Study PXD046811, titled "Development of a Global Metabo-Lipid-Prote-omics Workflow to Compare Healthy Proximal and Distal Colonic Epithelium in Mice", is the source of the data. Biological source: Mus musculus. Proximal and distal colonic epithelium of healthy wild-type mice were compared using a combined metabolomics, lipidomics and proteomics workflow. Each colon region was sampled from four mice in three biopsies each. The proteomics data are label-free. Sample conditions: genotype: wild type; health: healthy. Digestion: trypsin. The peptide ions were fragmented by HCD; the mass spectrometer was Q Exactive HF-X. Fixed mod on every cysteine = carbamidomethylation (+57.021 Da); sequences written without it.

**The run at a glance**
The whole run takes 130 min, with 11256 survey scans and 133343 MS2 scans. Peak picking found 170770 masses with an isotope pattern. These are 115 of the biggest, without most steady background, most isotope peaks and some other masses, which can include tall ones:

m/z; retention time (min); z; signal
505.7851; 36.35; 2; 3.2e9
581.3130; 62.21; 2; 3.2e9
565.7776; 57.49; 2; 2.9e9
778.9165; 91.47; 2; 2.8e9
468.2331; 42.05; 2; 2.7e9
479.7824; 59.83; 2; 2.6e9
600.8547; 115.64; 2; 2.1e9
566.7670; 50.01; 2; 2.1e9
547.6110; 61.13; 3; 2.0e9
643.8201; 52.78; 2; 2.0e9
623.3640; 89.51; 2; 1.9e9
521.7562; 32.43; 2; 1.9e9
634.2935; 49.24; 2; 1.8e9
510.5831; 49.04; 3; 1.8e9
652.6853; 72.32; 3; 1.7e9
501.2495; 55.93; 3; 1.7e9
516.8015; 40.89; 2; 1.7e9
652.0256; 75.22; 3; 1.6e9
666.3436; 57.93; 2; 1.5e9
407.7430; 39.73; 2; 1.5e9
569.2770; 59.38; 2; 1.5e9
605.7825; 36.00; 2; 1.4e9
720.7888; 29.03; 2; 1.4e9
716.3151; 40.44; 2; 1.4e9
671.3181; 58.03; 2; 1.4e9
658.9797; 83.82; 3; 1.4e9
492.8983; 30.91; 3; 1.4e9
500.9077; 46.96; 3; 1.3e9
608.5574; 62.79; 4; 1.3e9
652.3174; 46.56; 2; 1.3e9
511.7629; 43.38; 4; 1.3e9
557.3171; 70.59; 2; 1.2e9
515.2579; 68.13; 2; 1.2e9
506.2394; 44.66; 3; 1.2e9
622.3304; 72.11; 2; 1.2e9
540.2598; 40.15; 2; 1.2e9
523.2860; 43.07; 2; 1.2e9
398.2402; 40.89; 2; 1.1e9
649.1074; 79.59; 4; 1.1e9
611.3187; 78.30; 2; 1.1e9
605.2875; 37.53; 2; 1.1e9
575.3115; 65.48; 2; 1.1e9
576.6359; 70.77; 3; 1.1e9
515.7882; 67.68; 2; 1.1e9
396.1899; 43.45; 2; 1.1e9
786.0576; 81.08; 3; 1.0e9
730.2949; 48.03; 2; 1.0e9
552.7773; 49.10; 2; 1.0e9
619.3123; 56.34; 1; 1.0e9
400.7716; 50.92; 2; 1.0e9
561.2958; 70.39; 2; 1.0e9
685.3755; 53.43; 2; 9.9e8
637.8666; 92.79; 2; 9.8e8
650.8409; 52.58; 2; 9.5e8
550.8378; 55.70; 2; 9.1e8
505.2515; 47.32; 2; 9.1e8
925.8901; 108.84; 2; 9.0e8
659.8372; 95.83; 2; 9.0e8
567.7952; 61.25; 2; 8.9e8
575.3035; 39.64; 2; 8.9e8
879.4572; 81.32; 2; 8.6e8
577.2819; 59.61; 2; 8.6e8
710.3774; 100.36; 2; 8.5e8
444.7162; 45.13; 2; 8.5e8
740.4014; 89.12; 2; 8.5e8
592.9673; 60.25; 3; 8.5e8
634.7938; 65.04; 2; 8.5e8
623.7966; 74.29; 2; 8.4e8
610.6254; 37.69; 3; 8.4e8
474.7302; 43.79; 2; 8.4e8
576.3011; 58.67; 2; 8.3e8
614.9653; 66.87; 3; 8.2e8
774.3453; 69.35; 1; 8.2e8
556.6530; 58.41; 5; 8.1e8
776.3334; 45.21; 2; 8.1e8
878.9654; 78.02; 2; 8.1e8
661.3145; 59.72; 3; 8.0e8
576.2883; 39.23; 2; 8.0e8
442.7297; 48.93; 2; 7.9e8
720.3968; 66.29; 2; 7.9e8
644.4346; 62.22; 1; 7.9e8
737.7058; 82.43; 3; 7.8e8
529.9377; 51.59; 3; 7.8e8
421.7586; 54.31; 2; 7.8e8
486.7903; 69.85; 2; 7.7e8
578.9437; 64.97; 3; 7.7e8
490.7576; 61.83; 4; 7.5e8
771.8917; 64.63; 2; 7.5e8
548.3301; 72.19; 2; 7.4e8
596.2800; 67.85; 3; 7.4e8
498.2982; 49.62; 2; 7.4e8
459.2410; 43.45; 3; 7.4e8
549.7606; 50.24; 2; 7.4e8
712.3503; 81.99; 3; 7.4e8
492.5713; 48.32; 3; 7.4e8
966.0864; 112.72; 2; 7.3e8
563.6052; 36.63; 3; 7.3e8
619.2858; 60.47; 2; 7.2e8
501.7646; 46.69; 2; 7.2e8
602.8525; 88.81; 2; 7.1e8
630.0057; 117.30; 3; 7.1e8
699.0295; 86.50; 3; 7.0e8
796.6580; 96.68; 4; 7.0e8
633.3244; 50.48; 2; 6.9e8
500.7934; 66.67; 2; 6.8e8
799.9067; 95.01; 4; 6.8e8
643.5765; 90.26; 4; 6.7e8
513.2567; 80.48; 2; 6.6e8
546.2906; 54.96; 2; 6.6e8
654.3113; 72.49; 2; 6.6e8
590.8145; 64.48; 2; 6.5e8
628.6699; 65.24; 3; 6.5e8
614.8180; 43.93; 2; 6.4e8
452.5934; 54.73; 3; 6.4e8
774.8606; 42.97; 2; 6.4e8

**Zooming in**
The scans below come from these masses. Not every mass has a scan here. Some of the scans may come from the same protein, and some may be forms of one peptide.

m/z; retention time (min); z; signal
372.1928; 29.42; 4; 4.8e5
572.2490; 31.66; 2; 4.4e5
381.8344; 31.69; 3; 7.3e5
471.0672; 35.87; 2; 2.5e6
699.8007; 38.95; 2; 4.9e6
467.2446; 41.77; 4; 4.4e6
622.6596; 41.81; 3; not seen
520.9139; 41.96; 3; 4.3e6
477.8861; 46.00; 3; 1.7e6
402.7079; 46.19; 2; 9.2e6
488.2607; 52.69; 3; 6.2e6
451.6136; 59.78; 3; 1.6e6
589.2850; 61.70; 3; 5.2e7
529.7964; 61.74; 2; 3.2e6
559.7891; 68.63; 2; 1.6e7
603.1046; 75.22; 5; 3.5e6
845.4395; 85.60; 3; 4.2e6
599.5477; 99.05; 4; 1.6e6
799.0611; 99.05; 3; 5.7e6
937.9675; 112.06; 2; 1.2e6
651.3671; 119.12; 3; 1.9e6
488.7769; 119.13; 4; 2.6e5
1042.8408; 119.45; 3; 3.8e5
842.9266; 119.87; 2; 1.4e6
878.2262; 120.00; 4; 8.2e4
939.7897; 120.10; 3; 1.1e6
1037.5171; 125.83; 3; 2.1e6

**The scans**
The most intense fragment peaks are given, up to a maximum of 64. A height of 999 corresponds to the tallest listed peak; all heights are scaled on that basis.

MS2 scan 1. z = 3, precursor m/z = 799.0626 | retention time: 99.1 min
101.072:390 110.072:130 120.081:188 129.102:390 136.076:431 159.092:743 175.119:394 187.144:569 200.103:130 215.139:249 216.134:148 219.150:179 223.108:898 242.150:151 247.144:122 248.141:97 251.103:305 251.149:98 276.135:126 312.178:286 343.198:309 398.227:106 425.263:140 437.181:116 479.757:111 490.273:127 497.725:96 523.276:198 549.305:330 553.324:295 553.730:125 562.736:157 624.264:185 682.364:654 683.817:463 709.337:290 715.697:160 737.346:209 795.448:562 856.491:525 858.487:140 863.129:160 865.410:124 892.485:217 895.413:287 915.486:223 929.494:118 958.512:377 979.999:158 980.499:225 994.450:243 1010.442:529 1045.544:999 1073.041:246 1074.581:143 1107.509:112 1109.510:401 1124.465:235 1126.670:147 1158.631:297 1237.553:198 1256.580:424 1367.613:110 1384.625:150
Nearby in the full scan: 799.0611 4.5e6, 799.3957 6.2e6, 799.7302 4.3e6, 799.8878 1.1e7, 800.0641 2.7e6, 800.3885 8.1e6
Ions assigned: y1 +R = 175.119 | y2 +H = 312.178 | y3 +I = 425.263 | y4 +Q = 553.324 | y5 +E = 682.364 | y6 +L = 795.448 | y6^2+ = 398.227 | y7 +Y = 958.512 | y7^2+ = 479.757 | y8 +S = 1045.544 | y8^2+ = 523.276 | y9 +I = 1158.631 | y15^2+ = 915.486 | y16^2+ +E = 979.999 | y17^2+ +W = 1073.041 | y17^3+ = 715.697 | b2 +SY = 251.103 | b3 +W = 437.181 | b9 = 1124.465 | b9^2+ = 562.736 | b10 +L = 1237.553 | b9-18^2+ = 553.730 | a2 = 223.108 | internal QI = 242.150 | internal IH = 251.149 | imm. Q = 101.072 | imm. H = 110.072 | imm. Y = 136.076 | imm. W = 159.092 | y16^2+ isotope = 980.499
First choice: SYWEDNKNSLISYLEQIHR, very strong, 99%
Source protein: Carboxypeptidase E (Cpe, Q00493)
Apparently also in the isolation window: TIQFVDWCPTGFK [z=2] - b2 = 215.139 | b3 = 343.198 | y5 = 549.305 | y6 = 709.337 | y7 = 895.413 | y8 = 1010.442 | y9 = 1109.510 | y10 = 1256.580

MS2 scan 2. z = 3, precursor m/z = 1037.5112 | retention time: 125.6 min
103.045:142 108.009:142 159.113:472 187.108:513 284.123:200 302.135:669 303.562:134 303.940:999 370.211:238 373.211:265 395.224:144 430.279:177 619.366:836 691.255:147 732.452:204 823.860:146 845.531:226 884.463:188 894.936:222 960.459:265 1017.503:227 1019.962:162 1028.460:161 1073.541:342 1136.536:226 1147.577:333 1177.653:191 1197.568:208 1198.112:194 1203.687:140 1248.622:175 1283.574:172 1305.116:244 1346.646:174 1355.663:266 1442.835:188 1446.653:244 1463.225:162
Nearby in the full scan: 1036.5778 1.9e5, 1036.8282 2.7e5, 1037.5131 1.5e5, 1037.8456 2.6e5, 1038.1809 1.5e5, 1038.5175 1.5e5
Ions assigned: y4 = 430.279 | y8 = 884.463 | y10 +HD = 1136.536 | y12 +YF = 1446.653 | y16^2+ = 894.936 | y17^2+ +M = 960.459 | y19^2+ +LL = 1073.541 | y24^2+ = 1355.663 | b2 +SV = 187.108 | b3 +D = 302.135 | y24-18^2+ = 1346.646 | b3-18 = 284.123 | a2 = 159.113
First choice: SVDVTNTTFLLMAASIYFHDQNPDAALR, strong, 90%
Source protein: Coatomer subunit epsilon (Cope, O89079)

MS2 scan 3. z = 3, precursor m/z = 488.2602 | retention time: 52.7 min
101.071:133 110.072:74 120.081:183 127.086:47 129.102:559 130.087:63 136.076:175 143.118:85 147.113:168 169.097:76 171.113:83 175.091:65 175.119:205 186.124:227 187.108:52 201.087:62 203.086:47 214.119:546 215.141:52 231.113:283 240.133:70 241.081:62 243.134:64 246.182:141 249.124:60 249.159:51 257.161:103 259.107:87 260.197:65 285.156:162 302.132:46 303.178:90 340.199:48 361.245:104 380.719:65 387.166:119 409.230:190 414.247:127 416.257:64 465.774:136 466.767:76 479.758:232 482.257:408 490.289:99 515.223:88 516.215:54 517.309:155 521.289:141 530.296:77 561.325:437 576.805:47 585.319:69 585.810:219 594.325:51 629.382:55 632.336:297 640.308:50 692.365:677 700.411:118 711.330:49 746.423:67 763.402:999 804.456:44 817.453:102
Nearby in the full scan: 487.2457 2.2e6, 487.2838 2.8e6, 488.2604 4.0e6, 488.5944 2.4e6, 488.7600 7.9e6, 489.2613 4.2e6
Ions assigned: y1 +R = 175.119 | y2 +Q = 303.178 | y3 +L = 416.257 | y4 +T = 517.309 | y5 +D = 632.336 | y6^2+ +K = 380.719 | y7 +G = 817.453 | y7^2+ = 409.230 | y8^2+ +L = 465.774 | y9^2+ +E = 530.296 | y10^2+ +Q = 594.325 | y9-18^2+ = 521.289 | y10-18^2+ = 585.319 | y10-17^2+ = 585.810 | b2-17 = 259.107 | b3-17 = 387.166 | b4-18 = 515.223 | b4-17 = 516.215 | a1 = 101.071 | p-18^3+ = 482.257 | imm. F = 120.081
First choice: QFQELGKDTLQR, very strong, 99%
Source protein: Afamin (Afm, O89020)

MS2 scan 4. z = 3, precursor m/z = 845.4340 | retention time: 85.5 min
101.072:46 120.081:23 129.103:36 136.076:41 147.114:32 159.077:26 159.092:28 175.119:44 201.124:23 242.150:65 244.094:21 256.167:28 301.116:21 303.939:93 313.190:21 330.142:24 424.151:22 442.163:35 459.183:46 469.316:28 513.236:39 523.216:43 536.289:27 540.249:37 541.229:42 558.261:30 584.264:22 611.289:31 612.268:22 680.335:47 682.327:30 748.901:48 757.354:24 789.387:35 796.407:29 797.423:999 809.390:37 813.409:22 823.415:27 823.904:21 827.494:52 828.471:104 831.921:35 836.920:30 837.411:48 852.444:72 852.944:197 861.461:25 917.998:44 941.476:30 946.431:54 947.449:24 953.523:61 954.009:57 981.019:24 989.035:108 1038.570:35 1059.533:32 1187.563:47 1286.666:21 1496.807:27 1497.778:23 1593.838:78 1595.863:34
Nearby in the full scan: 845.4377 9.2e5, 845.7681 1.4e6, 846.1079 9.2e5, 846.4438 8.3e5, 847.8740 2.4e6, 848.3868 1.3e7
Ions assigned: y1 +R = 175.119 | y4 +PYT = 536.289 | y6 +GS = 680.335 | y7 +E = 809.390 | y8 +H = 946.431 | y9 +L = 1059.533 | y10 +Q = 1187.563 | y11 +V = 1286.666 | y13 +PL = 1496.807 | y13^2+ = 748.901 | y14 +P = 1593.838 | y14^2+ = 797.423 | y15^2+ +Q = 861.461 | y16^2+ +L = 917.998 | y17^2+ +A = 953.523 | y18^2+ +A = 989.035 | y19^2+ +V = 1038.570 | b2 +GT = 159.077 | b4 +GN = 330.142 | b5 +E = 459.183 | b6 +V = 558.261 | b9 +AAL = 813.409 | b10 +Q = 941.476 | y15-18^2+ = 852.444 | y15-17^2+ = 852.944 | b5-17 = 442.163 | b6-18 = 540.249 | b6-17 = 541.229 | b7-18 = 611.289 | b7-17 = 612.268 | b8-18 = 682.327 | internal LQ = 242.150 | internal NE = 244.094 | internal AAL = 256.167 | internal GNE = 301.116 | internal ALQ = 313.190 | imm. Q = 101.072 | imm. Y = 136.076
First choice: GTGNEVAALQPPLVQLHEGSPYTR, strong, 90%
Source protein: Collagen alpha-1(XVIII) chain (Col18a1, P39061)

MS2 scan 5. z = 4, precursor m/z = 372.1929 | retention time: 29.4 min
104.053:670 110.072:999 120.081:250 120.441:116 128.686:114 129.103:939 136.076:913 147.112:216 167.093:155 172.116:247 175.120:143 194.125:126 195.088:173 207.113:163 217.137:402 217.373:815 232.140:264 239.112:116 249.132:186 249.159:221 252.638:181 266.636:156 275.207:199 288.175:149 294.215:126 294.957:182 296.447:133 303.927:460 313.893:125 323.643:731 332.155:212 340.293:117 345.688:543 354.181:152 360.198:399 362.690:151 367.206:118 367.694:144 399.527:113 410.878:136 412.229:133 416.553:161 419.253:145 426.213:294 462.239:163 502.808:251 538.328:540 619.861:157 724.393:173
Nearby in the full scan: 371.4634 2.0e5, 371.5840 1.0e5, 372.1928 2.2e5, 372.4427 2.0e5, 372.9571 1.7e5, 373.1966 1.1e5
Ions assigned: y1 +R = 175.120 | y2 +G = 232.140 | y3 +Q = 360.198 | y4^2+ +H = 249.132 | y6 +LN = 724.393 | y6^2+ = 362.690 | y7^2+ +V = 412.229 | y11^3+ = 416.553 | y12^3+ +H = 462.239 | b2 +TH = 239.112 | b5^2+ +GVH = 266.636 | b6^2+ +M = 332.155 | y6-17^2+ = 354.181 | p-18^4+ = 367.694 | imm. M = 104.053 | imm. H = 110.072
First choice: THGVHMVLNHQGR, very strong, 99%
Source protein: Epithelial splicing regulatory protein 1 (Esrp1, Q3US41)

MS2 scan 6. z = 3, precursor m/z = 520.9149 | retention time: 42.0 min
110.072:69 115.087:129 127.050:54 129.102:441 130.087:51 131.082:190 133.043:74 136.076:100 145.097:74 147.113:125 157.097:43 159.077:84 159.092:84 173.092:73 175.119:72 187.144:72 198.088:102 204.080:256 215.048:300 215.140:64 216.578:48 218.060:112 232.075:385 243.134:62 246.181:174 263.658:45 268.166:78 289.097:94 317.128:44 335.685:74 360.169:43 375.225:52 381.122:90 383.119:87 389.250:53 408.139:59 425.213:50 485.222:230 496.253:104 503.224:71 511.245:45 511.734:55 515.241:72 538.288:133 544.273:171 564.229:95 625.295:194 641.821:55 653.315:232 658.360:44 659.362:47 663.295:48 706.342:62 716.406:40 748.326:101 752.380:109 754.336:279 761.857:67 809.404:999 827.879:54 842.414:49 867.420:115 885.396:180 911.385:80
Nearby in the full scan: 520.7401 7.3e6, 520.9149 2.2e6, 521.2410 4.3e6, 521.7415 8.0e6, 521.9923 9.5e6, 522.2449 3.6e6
Ions assigned: y1 +R = 175.119 | y3 +TI = 389.250 | y4^2+ +H = 263.658 | y6^2+ +GS = 335.685 | y8 +GN(deam) = 842.414 | b6^2+ = 360.169 | p-17^3+ = 515.241 | imm. H = 110.072 | imm. W = 159.092
First choice: KGMWSEGN(deam)GSHTIR, weak, 50%
Source protein: Staphylococcal nuclease domain-containing protein 1 (Snd1, Q78PY7), if the peptide is right

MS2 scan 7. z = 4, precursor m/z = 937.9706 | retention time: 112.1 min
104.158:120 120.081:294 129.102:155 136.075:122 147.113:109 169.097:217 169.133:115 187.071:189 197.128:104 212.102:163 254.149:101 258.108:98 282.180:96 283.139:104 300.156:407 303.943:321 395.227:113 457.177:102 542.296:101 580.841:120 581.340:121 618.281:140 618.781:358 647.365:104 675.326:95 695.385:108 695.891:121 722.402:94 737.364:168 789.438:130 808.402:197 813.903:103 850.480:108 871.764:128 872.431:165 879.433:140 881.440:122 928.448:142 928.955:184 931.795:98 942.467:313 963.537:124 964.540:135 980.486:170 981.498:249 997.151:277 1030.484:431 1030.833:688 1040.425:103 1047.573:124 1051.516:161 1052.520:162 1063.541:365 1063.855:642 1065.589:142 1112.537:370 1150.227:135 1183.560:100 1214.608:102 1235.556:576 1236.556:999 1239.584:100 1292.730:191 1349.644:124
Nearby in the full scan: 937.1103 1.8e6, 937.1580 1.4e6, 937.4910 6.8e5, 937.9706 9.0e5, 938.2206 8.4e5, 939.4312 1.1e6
Ions assigned: y1 +K = 147.113 | y8 = 963.537 | y23^3+ = 871.764 | y25^3+ +PD = 942.467 | y27^3+ +TY = 1030.484 | y28^3+ +V = 1063.541 | y29^3+ +F = 1112.537 | y30^3+ +L = 1150.227 | b2 +EG = 187.071 | b3 +I = 300.156 | y1-18 = 129.102 | b4-18 = 395.227 | b5-18 = 542.296 | imm. F = 120.081 | imm. Y = 136.075 | y8 isotope = 964.540
First choice: EGILFVTYPDGRPTGDAFVLFACEEYAQNALRK picked at isotope +1, strong, 90%
Source protein: Epithelial splicing regulatory protein 1 (Esrp1, Q3US41)

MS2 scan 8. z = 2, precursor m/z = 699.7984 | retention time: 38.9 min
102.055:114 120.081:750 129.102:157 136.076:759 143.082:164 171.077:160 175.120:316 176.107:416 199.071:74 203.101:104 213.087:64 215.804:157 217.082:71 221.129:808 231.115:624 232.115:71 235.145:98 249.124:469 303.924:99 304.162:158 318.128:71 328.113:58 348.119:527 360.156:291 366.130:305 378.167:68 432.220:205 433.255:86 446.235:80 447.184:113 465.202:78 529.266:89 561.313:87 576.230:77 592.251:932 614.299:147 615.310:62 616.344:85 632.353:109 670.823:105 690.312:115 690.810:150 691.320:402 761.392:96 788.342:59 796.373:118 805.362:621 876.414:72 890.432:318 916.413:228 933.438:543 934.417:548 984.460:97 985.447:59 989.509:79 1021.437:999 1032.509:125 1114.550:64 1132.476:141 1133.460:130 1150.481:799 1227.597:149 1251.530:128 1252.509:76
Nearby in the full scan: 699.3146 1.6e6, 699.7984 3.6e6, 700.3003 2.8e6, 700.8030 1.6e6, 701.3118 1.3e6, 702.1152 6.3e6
Ions assigned: y1 +R = 175.120 | y2 +E = 304.162 | y3 +Q = 432.220 | y4 +C = 592.251 | y5 +V = 691.320 | y6 +N = 805.362 | y8 +SE = 1021.437 | y9 +E = 1150.481 | y10 +T = 1251.530 | b2 +FT = 249.124 | b3 +E = 378.167 | b4 +S = 465.202 | y6-17 = 788.342 | y9-18 = 1132.476 | y9-17 = 1133.460 | b2-18 = 231.115 | b3-18 = 360.156 | b4-18 = 447.184 | b5-18 = 576.230 | a2 = 221.129 | internal ES-18 = 199.071 | internal ES = 217.082 | internal TES = 318.128 | imm. E = 102.055 | imm. F = 120.081
First choice: FTESENVCQER, strong, 90%
Source protein: Afamin (Afm, O89020)

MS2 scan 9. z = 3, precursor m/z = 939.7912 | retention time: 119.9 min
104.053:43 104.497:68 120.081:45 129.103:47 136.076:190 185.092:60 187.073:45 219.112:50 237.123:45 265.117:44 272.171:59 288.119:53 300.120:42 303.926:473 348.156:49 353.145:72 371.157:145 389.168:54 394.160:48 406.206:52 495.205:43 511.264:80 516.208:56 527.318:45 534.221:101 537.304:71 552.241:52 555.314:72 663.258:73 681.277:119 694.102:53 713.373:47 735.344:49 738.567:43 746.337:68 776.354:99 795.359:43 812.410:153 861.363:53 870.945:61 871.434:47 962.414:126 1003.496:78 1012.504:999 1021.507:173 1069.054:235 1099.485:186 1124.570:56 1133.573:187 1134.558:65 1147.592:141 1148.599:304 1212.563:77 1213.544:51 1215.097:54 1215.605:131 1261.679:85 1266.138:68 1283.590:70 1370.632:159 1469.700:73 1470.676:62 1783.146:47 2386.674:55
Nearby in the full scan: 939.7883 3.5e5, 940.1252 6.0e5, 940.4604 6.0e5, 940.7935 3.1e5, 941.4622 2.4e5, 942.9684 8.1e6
Ions assigned: y2 +PR = 272.171 | y5 +WCQ = 746.337 | y6 +D = 861.363 | y7 +T = 962.414 | y8 +H = 1099.485 | y9 +L = 1212.563 | y10 +A = 1283.590 | y11 +S = 1370.632 | y12 +V = 1469.700 | y12^2+ = 735.344 | y15^2+ +SAL = 870.945 | y18^2+ +PSV = 1012.504 | y19^2+ +L = 1069.054 | y20^2+ +E = 1133.573 | y21^2+ +Y = 1215.097 | b2 +AD = 187.073 | b3 +T = 288.119 | b4 +T = 389.168 | b6 +YE = 681.277 | y18-18^2+ = 1003.496 | y20-18^2+ = 1124.570 | b4-18 = 371.157 | b5-18 = 534.221 | b6-18 = 663.258 | b7-18 = 776.354 | internal PS = 185.092 | internal TY-28 = 237.123 | internal TY = 265.117 | internal TYE = 394.160 | internal PSVSAL = 555.314 | imm. Y = 136.076 | y21^2+ isotope = 1215.605
First choice: ADTTYELPSVSALVSALHTDWCQPR, very strong, 99%
Source protein: Afamin (Afm, O89020)

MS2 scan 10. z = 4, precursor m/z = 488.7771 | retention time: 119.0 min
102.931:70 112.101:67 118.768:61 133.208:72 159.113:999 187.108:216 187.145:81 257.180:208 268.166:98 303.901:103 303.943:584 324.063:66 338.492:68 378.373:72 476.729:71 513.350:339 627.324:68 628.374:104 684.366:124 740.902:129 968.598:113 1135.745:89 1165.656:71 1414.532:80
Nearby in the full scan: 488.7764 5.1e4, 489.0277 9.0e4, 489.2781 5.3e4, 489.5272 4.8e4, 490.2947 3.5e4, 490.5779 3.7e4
Ions assigned: y4 = 513.350 | y4^2+ = 257.180 | y5 +D = 628.374 | y8 +LQV = 968.598 | y11^2+ +MHM = 684.366 | y12^2+ +L = 740.902 | b2 +SV = 187.108 | a2 = 159.113
First choice: SVATLLMHMLQVDPLKR, strong, 90%
Source protein: 5'-AMP-activated protein kinase catalytic subunit alpha-2 (Prkaa2, Q8BRK8)

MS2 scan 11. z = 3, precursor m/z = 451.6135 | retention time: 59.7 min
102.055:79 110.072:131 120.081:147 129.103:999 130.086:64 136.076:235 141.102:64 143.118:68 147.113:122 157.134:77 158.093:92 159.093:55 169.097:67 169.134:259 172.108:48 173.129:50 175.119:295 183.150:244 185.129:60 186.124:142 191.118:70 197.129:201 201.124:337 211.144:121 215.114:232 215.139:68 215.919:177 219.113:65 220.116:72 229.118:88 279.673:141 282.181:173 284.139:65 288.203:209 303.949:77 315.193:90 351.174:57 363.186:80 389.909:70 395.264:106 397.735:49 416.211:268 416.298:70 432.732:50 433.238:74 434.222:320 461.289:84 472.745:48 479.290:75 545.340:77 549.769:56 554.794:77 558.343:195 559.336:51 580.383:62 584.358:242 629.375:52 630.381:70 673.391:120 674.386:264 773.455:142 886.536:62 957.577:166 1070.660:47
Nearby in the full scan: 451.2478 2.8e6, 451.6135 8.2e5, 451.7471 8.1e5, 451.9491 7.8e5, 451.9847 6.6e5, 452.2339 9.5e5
Ions assigned: y1 +K = 147.113 | y3 +IR = 416.298 | y4 +E = 545.340 | y5 +E = 674.386 | y6 +V = 773.455 | y7 +L = 886.536 | y8 +A = 957.577 | y8^2+ = 479.290 | y9 +L = 1070.660 | y10^2+ +P = 584.358 | y10^3+ = 389.909 | b2 +GK = 186.124 | b6 = 580.383 | y1-18 = 129.103 | y1-17 = 130.086 | b2-17 = 169.097 | b6-17^2+ = 282.181 | internal PLAL = 395.264 | imm. E = 102.055
First choice: GKPLALVEEIRK, very strong, 99%
Source protein: Cancer-related nucleoside-triphosphatase homolog (Ntpcr, Q9CQA9)

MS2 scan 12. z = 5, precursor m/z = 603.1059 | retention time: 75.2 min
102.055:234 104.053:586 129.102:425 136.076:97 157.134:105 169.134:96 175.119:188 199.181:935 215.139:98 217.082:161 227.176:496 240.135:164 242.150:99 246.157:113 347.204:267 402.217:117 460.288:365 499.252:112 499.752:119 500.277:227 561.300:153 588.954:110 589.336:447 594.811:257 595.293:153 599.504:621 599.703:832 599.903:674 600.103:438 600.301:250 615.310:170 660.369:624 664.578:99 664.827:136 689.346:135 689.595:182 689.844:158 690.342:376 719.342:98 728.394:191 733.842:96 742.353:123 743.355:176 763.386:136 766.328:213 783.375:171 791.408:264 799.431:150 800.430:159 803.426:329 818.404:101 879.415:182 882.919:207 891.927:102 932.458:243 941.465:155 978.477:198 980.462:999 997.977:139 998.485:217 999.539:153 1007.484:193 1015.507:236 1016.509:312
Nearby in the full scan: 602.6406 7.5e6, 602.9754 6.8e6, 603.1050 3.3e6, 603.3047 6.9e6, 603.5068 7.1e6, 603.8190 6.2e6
Ions assigned: y1 +R = 175.119 | y4 +EKE = 561.300 | y5 +E = 690.342 | y6 +L = 803.426 | y6^2+ = 402.217 | y8 +PV = 999.539 | y8^2+ = 500.277 | b10^2+ = 664.827 | b14^2+ = 891.927 | b15^2+ +V = 941.465 | b2-18 = 240.135 | b13-18^2+ = 818.404 | b14-18^2+ = 882.919 | b15-18^2+ = 932.458 | b16-18^2+ = 997.977 | a1 = 102.055 | p-18^5+ = 599.504 | p-17^5+ = 599.703 | imm. M = 104.053 | imm. Y = 136.076 | p-17^5+ isotope = 599.903 | p-17^5+ 2nd isotope = 600.103 | p-17^5+ 3rd isotope = 600.301 | b16-18^2+ isotope = 998.485
First choice: EKVWAHYEERPVEEVMPVLEEKER, strong, 90%
Source protein: Staphylococcal nuclease domain-containing protein 1 (Snd1, Q78PY7)

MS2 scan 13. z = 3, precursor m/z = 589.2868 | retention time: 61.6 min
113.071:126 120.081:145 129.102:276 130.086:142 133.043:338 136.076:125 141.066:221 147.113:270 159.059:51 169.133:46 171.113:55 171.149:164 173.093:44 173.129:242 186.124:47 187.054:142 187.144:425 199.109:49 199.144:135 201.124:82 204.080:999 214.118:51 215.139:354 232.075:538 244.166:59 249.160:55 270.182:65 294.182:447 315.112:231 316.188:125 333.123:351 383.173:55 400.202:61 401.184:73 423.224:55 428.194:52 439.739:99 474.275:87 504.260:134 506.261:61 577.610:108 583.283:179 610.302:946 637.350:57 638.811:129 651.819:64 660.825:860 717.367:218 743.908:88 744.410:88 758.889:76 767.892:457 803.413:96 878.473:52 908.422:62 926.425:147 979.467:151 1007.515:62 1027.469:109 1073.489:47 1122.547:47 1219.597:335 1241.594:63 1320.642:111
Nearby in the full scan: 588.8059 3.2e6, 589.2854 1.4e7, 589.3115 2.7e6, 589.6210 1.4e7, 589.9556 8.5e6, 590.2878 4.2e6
Ions assigned: y1 +K = 147.113 | y2 +F = 294.182 | y3 +E = 423.224 | y7 = 878.473 | y7^2+ = 439.739 | y8 +E = 1007.515 | y8^2+ = 504.260 | y9 +D = 1122.547 | y10 +P = 1219.597 | y10^2+ = 610.302 | y11 +T = 1320.642 | y11^2+ = 660.825 | y12^2+ +I = 717.367 | y13^2+ +T = 767.892 | y14^2+ +A = 803.413 | b2 +CA = 232.075 | b3 +T = 333.123 | y1-18 = 129.102 | y1-17 = 130.086 | y11-18^2+ = 651.819 | y13-18^2+ = 758.889 | b3-18 = 315.112 | b4-18 = 428.194 | a1 = 133.043 | a2 = 204.080 | p-18^3+ = 583.283 | internal TP-28 = 171.113 | internal AT = 173.093 | internal TI-28 = 187.144 | internal TP = 199.109 | internal TI = 215.139 | internal TIT = 316.188 | imm. F = 120.081
First choice: CATITPDEARVEEFK, very strong, 99%
Source protein: Isocitrate dehydrogenase [NADP], mitochondrial (Idh2, P54071)

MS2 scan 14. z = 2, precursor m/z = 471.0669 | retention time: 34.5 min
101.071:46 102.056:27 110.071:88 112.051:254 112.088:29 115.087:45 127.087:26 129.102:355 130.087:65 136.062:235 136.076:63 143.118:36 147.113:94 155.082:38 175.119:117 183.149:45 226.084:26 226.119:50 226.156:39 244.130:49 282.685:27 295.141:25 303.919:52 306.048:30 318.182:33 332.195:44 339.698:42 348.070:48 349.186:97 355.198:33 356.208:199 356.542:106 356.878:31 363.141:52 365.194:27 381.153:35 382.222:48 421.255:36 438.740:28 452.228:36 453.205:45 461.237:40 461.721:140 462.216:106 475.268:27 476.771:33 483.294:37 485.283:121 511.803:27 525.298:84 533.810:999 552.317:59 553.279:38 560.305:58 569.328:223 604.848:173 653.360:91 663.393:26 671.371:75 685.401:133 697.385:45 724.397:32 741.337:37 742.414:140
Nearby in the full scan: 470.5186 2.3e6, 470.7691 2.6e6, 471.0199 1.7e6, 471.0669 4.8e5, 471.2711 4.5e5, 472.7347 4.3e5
Ions assigned: none
First choice: not identified

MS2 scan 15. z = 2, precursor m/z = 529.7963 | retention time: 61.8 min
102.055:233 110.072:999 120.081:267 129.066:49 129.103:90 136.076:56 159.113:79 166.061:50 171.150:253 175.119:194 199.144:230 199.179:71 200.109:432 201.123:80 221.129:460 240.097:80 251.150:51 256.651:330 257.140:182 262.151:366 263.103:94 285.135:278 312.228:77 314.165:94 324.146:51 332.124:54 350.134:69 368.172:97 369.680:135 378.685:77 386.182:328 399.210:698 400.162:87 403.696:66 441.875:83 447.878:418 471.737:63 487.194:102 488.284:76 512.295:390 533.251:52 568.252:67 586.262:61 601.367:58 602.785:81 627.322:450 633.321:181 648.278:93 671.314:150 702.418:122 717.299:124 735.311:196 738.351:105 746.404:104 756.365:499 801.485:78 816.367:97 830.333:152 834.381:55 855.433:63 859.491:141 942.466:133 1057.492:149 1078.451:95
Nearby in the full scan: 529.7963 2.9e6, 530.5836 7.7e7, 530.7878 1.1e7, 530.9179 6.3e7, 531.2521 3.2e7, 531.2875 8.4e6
Ions assigned: y1 +R = 175.119 | y4 +LEA = 488.284 | y5 +L = 601.367 | y6 +T = 702.418 | y7 +V = 801.485 | b2-18 = 240.097 | a1 = 102.055
First choice: EQVTLLEAR, strong, 90%
Source protein: Coiled-coil and C2 domain-containing protein 1B (Cc2d1b, Q8BRN9)
Apparently also in the isolation window: TFHFDSVEDIHSR [z=3] - y2 = 262.151 | b3 = 386.182 | y3 = 399.210 | y4 = 512.295 | b4 = 533.251 | y5 = 627.322 | b5 = 648.278 | b6 = 735.311 | y6 = 756.365 | b7 = 834.381 | y7 = 855.433 | y8 = 942.466 | y9 = 1057.492 | b9 = 1078.451

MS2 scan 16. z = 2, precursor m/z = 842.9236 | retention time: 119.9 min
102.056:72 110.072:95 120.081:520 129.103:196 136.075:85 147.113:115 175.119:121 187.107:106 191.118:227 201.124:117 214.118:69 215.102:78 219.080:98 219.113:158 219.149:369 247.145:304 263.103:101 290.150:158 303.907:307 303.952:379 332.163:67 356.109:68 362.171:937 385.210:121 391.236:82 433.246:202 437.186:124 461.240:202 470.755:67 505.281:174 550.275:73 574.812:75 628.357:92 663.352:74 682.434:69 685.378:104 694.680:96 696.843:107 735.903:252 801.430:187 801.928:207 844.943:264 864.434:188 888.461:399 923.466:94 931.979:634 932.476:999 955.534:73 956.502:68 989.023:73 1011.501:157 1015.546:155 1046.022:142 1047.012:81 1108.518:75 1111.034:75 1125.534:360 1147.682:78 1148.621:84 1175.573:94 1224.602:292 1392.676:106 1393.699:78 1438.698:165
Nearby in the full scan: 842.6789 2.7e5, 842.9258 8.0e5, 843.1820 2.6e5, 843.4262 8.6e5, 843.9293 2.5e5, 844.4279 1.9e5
Ions assigned: y1 +K = 147.113 | y3 +ML = 391.236 | y4 +N = 505.281 | y7 +DMI = 864.434 | y8 +F = 1011.501 | y9 +N = 1125.534 | y10 +V = 1224.602 | y12 +DV = 1438.698 | b2 +VF = 247.145 | b3 +D = 362.171 | b4 +V = 461.240 | y1-18 = 129.103 | y9-17 = 1108.518 | a2 = 219.149 | a4 = 433.246 | imm. F = 120.081
First choice: VFDVVNFDMINMLK, very strong, 99%
Source protein: Peptidylprolyl isomerase domain and WD repeat-containing protein 1 (Ppwd1, Q8CEC6)

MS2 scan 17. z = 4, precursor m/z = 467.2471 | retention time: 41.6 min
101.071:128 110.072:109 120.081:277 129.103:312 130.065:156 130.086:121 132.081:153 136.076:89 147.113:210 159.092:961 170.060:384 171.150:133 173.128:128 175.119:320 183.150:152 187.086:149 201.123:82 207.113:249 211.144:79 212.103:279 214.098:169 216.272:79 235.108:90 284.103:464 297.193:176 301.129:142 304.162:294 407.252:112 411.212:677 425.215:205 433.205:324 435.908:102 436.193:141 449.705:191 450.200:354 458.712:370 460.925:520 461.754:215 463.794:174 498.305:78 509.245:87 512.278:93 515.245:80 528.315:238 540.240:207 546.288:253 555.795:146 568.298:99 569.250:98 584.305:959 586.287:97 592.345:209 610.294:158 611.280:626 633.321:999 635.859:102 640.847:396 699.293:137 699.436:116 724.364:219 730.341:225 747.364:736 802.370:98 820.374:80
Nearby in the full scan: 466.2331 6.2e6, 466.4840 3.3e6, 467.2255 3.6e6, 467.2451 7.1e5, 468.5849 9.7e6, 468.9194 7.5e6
Ions assigned: y1 +R = 175.119 | y7^2+ = 461.754 | y8^2+ +T = 512.278 | y9^2+ +S = 555.795 | y10^2+ +G = 584.305 | y11^2+ +L = 640.847 | b5 = 515.245 | b6 +A = 586.287 | a2 = 171.150 | imm. H = 110.072 | imm. Y = 136.076
First choice: VVDNSALGSTPYHRPPR, strong, 90%
Source protein: Large ribosomal subunit protein uL14m (Mrpl14, Q9D1I6)
Apparently also in the isolation window: WNSIEER [z=2] - b2 = 301.129 | y2 = 304.162 | y3 = 433.205 | y4 = 546.288 | y5 = 633.321 | y6 = 747.364

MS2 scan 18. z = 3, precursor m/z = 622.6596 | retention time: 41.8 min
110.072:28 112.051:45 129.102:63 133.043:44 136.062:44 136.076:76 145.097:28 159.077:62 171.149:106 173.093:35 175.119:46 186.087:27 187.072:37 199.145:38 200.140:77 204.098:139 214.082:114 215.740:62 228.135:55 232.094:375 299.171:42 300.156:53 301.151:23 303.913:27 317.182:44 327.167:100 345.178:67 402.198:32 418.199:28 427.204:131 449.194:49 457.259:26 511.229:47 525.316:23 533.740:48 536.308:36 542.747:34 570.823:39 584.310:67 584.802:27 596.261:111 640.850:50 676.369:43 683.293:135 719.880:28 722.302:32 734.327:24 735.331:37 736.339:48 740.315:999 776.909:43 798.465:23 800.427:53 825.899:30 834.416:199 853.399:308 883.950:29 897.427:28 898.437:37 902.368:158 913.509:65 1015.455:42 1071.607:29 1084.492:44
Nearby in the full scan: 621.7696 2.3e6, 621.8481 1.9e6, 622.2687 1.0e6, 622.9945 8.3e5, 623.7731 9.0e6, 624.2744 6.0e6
Same neutral mass as scan 17, at another charge and at about the same time. Recurring here: scan 17's y1, y10^2+ and y11^2+.
Ions assigned: y1 +R = 175.119 | y4 +RPP = 525.316 | y10^2+ = 584.310 | y11^2+ +L = 640.850 | y12^2+ +A = 676.369 | y13^2+ +S = 719.880 | y14^2+ +N = 776.909 | y15^2+ +D = 834.416 | y16^2+ +V = 883.950 | b2 +VV = 199.145 | y15-17^2+ = 825.899 | a2 = 171.149 | imm. H = 110.072 | imm. Y = 136.076
First choice: VVDNSALGSTPYHRPPR, very strong, 99%
Source protein: Large ribosomal subunit protein uL14m (Mrpl14, Q9D1I6)

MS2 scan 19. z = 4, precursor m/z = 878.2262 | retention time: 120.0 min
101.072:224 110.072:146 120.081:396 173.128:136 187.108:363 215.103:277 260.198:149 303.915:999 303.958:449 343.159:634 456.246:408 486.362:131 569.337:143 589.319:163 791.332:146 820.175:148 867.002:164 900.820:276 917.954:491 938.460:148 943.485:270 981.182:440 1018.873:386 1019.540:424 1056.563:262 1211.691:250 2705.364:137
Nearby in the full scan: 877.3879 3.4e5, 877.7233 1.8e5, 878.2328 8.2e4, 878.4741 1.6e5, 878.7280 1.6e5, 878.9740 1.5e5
Ions assigned: y2 +LK = 260.198 | y4 +LL = 486.362 | y11 = 1211.691 | y16^2+ = 867.002 | y25^3+ = 943.485 | y26^3+ +L = 981.182 | y27^3+ +I = 1018.873 | y28^3+ +I = 1056.563 | b2 +DV = 215.103 | b3 +Q = 343.159 | b4 +I = 456.246 | b5 +I = 569.337 | b16^2+ = 917.954 | a2 = 187.108 | imm. Q = 101.072 | imm. H = 110.072
First choice: DVQIILESCHNQNLLGTILHPNGNITELLLK, strong, 90%
Source protein: Staphylococcal nuclease domain-containing protein 1 (Snd1, Q78PY7)

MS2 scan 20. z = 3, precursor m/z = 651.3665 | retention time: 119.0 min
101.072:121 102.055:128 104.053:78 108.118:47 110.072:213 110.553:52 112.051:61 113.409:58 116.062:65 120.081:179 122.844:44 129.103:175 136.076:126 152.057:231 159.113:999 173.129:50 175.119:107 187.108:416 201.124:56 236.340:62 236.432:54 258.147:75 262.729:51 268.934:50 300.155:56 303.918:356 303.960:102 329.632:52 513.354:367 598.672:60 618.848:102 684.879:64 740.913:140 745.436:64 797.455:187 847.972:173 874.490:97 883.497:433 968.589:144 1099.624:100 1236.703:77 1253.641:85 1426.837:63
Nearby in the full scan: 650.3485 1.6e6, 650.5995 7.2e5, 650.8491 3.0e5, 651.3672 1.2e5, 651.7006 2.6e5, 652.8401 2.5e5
The same neutral mass as scan 10, in a different charge state and at about the same time. The peaks in common include scan 10's b2, y4, y8 and y12^2+.
Ions assigned: y1 +R = 175.119 | y4 +PLK = 513.354 | y8 = 968.589 | y9 +M = 1099.624 | y10 +H = 1236.703 | y10^2+ = 618.848 | y12^2+ +LM = 740.913 | y13^2+ +L = 797.455 | y14^2+ +T = 847.972 | y15^2+ +A = 883.497 | b2 +SV = 187.108 | b3 +A = 258.147 | y15-18^2+ = 874.490 | a2 = 159.113 | imm. Q = 101.072 | imm. M = 104.053 | imm. H = 110.072
First choice: SVATLLMHMLQVDPLKR, very strong, 99%
Source protein: 5'-AMP-activated protein kinase catalytic subunit alpha-2 (Prkaa2, Q8BRK8)

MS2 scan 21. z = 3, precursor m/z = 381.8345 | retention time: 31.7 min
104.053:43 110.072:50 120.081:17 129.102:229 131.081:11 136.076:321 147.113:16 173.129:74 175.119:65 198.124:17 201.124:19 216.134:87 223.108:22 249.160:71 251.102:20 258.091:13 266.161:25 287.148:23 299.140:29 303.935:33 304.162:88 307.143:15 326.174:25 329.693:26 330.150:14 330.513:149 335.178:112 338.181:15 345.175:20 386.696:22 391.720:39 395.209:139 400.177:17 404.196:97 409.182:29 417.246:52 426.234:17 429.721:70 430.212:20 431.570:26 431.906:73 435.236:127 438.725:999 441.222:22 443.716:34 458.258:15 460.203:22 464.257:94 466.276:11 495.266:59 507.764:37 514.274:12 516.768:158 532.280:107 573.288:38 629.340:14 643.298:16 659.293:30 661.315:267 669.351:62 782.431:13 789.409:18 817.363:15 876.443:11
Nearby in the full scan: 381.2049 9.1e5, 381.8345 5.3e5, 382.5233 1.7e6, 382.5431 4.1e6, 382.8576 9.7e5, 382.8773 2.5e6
Ions assigned: y1 +R = 175.119 | y2 +E = 304.162 | y3 +H = 441.222 | y5 +SM = 659.293 | y5^2+ = 330.150 | y7 +GT = 817.363 | y7^2+ = 409.182 | y7-18^2+ = 400.177 | a2 = 299.140 | imm. M = 104.053 | imm. H = 110.072 | imm. Y = 136.076
First choice: YYGTSMHER, very strong, 99%
Source protein: Carnosine N-methyltransferase (Carnmt1, Q80UY1)

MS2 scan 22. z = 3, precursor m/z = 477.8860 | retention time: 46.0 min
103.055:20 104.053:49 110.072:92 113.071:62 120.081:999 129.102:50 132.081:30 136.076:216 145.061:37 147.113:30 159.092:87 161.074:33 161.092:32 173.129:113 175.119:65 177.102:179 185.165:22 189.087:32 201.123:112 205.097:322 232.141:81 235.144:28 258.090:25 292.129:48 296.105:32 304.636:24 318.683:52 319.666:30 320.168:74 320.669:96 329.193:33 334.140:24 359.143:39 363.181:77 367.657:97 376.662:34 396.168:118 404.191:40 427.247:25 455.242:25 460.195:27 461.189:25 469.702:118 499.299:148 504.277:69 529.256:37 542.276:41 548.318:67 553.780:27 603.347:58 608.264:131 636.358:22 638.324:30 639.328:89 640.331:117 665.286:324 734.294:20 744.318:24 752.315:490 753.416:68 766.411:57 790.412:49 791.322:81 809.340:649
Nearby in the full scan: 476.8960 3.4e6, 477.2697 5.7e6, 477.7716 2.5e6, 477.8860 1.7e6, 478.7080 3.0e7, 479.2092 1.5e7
Ions assigned: y1 +R = 175.119 | y10^2+ = 529.256 | y7-18 = 766.411 | a2 = 161.074 | imm. M = 104.053 | imm. H = 110.072 | imm. W = 159.092
First choice: GMWSEGNGSHTIR, weak, 60%
Source protein: Staphylococcal nuclease domain-containing protein 1 (Snd1, Q78PY7), if the peptide is right

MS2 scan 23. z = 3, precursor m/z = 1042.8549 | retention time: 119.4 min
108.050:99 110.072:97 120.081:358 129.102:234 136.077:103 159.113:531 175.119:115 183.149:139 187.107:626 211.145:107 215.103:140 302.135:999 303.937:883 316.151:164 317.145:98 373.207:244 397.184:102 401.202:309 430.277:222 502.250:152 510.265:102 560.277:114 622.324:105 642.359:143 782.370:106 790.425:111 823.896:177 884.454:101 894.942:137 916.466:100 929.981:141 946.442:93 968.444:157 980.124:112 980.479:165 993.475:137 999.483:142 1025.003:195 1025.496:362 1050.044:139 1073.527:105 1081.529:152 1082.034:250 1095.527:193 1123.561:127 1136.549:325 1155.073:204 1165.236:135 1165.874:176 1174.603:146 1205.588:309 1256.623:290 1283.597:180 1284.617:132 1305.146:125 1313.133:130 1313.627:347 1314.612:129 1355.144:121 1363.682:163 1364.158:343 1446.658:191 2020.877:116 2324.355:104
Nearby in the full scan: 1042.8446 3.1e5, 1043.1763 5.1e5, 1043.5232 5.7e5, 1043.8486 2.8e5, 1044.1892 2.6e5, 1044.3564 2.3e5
Against scan 2, this peptide measures about 16.03 Da heavier. Shared peaks include scan 2's b2, b3, y4, y8, y10, y12 and y16^2+. Moved by the same mass, divided by the ion's charge: scan 2's y24^2+ to 1363.682.
Ions assigned: y1 +R = 175.119 | y4 +AAL = 430.277 | y6 +PD = 642.359 | y8 +QN = 884.454 | y9 +D = 999.483 | y10 +H = 1136.549 | y11 +F = 1283.597 | y12 +Y = 1446.658 | y14^2+ +SI = 823.896 | y16^2+ +AA = 894.942 | y17^2+ +M(ox) = 968.444 | y18^2+ +L = 1025.003 | y19^2+ +L = 1081.529 | y20^2+ +F = 1155.073 | y21^2+ +T = 1205.588 | y23^2+ +NT = 1313.133 | y24^2+ +T = 1363.682 | b2 +SV = 187.107 | b3 +D = 302.135 | b4 +V = 401.202 | b5 +T = 502.250 | y24-17^2+ = 1355.144 | b11-17 = 1174.603 | a2 = 159.113 | a4 = 373.207 | internal VD = 215.103 | internal DVT = 316.151 | internal TNT = 317.145 | imm. H = 110.072 | imm. F = 120.081 | imm. Y = 136.077 | y18^2+ isotope = 1025.496 | y19^2+ isotope = 1082.034 | y23^2+ isotope = 1313.627
First choice: SVDVTNTTFLLM(ox)AASIYFHDQNPDAALR, strong, 90%
Source protein: Coatomer subunit epsilon (Cope, O89079)

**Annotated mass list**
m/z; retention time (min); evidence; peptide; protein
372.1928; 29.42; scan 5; THGVHMVLNHQGR; Esrp1
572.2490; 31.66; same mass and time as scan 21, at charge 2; YYGTSMHER; Carnmt1
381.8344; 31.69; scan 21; YYGTSMHER; Carnmt1
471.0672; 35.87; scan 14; unknown; -
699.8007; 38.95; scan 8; FTESENVCQER; Afm
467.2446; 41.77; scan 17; VVDNSALGSTPYHRPPR; Mrpl14
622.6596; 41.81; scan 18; VVDNSALGSTPYHRPPR; Mrpl14
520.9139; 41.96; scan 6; KGMWSEGN(deam)GSHTIR (uncertain); Snd1, if the peptide is right
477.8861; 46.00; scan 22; GMWSEGNGSHTIR (uncertain); Snd1, if the peptide is right
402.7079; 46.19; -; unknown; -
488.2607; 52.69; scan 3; QFQELGKDTLQR; Afm
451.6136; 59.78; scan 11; GKPLALVEEIRK; Ntpcr
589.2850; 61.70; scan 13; CATITPDEARVEEFK; Idh2
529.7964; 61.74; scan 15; EQVTLLEAR; Cc2d1b
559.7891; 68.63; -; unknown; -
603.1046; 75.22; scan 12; EKVWAHYEERPVEEVMPVLEEKER; Snd1
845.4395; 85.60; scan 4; GTGNEVAALQPPLVQLHEGSPYTR; Col18a1
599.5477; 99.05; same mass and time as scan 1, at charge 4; SYWEDNKNSLISYLEQIHR; Cpe
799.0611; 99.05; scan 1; SYWEDNKNSLISYLEQIHR; Cpe
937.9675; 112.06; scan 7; EGILFVTYPDGRPTGDAFVLFACEEYAQNALRK picked at isotope +1; Esrp1
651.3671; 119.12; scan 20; SVATLLMHMLQVDPLKR; Prkaa2
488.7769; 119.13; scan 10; SVATLLMHMLQVDPLKR; Prkaa2
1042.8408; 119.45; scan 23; SVDVTNTTFLLM(ox)AASIYFHDQNPDAALR; Cope
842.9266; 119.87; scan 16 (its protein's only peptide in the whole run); VFDVVNFDMINMLK; Ppwd1 (rests on one peptide)
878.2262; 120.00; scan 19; DVQIILESCHNQNLLGTILHPNGNITELLLK; Snd1
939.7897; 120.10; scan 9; ADTTYELPSVSALVSALHTDWCQPR; Afm
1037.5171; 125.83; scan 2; SVDVTNTTFLLMAASIYFHDQNPDAALR; Cope

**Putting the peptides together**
- Scans 3, 8 and 9: 3 peptides of Afamin (Afm, O89020). These scans cover residues 333-343, 418-429 and 515-539 of its 608 residues.
- Scans 5 and 7: 2 peptides of Epithelial splicing regulatory protein 1 (Esrp1, Q3US41). These scans cover residues 356-388 and 473-485 of its 680 residues.
- Scans 12 and 19: 2 peptides of Staphylococcal nuclease domain-containing protein 1 (Snd1, Q78PY7). These scans cover residues 260-290 and 655-678 of its 910 residues. Scans 6 and 22 may belong here too.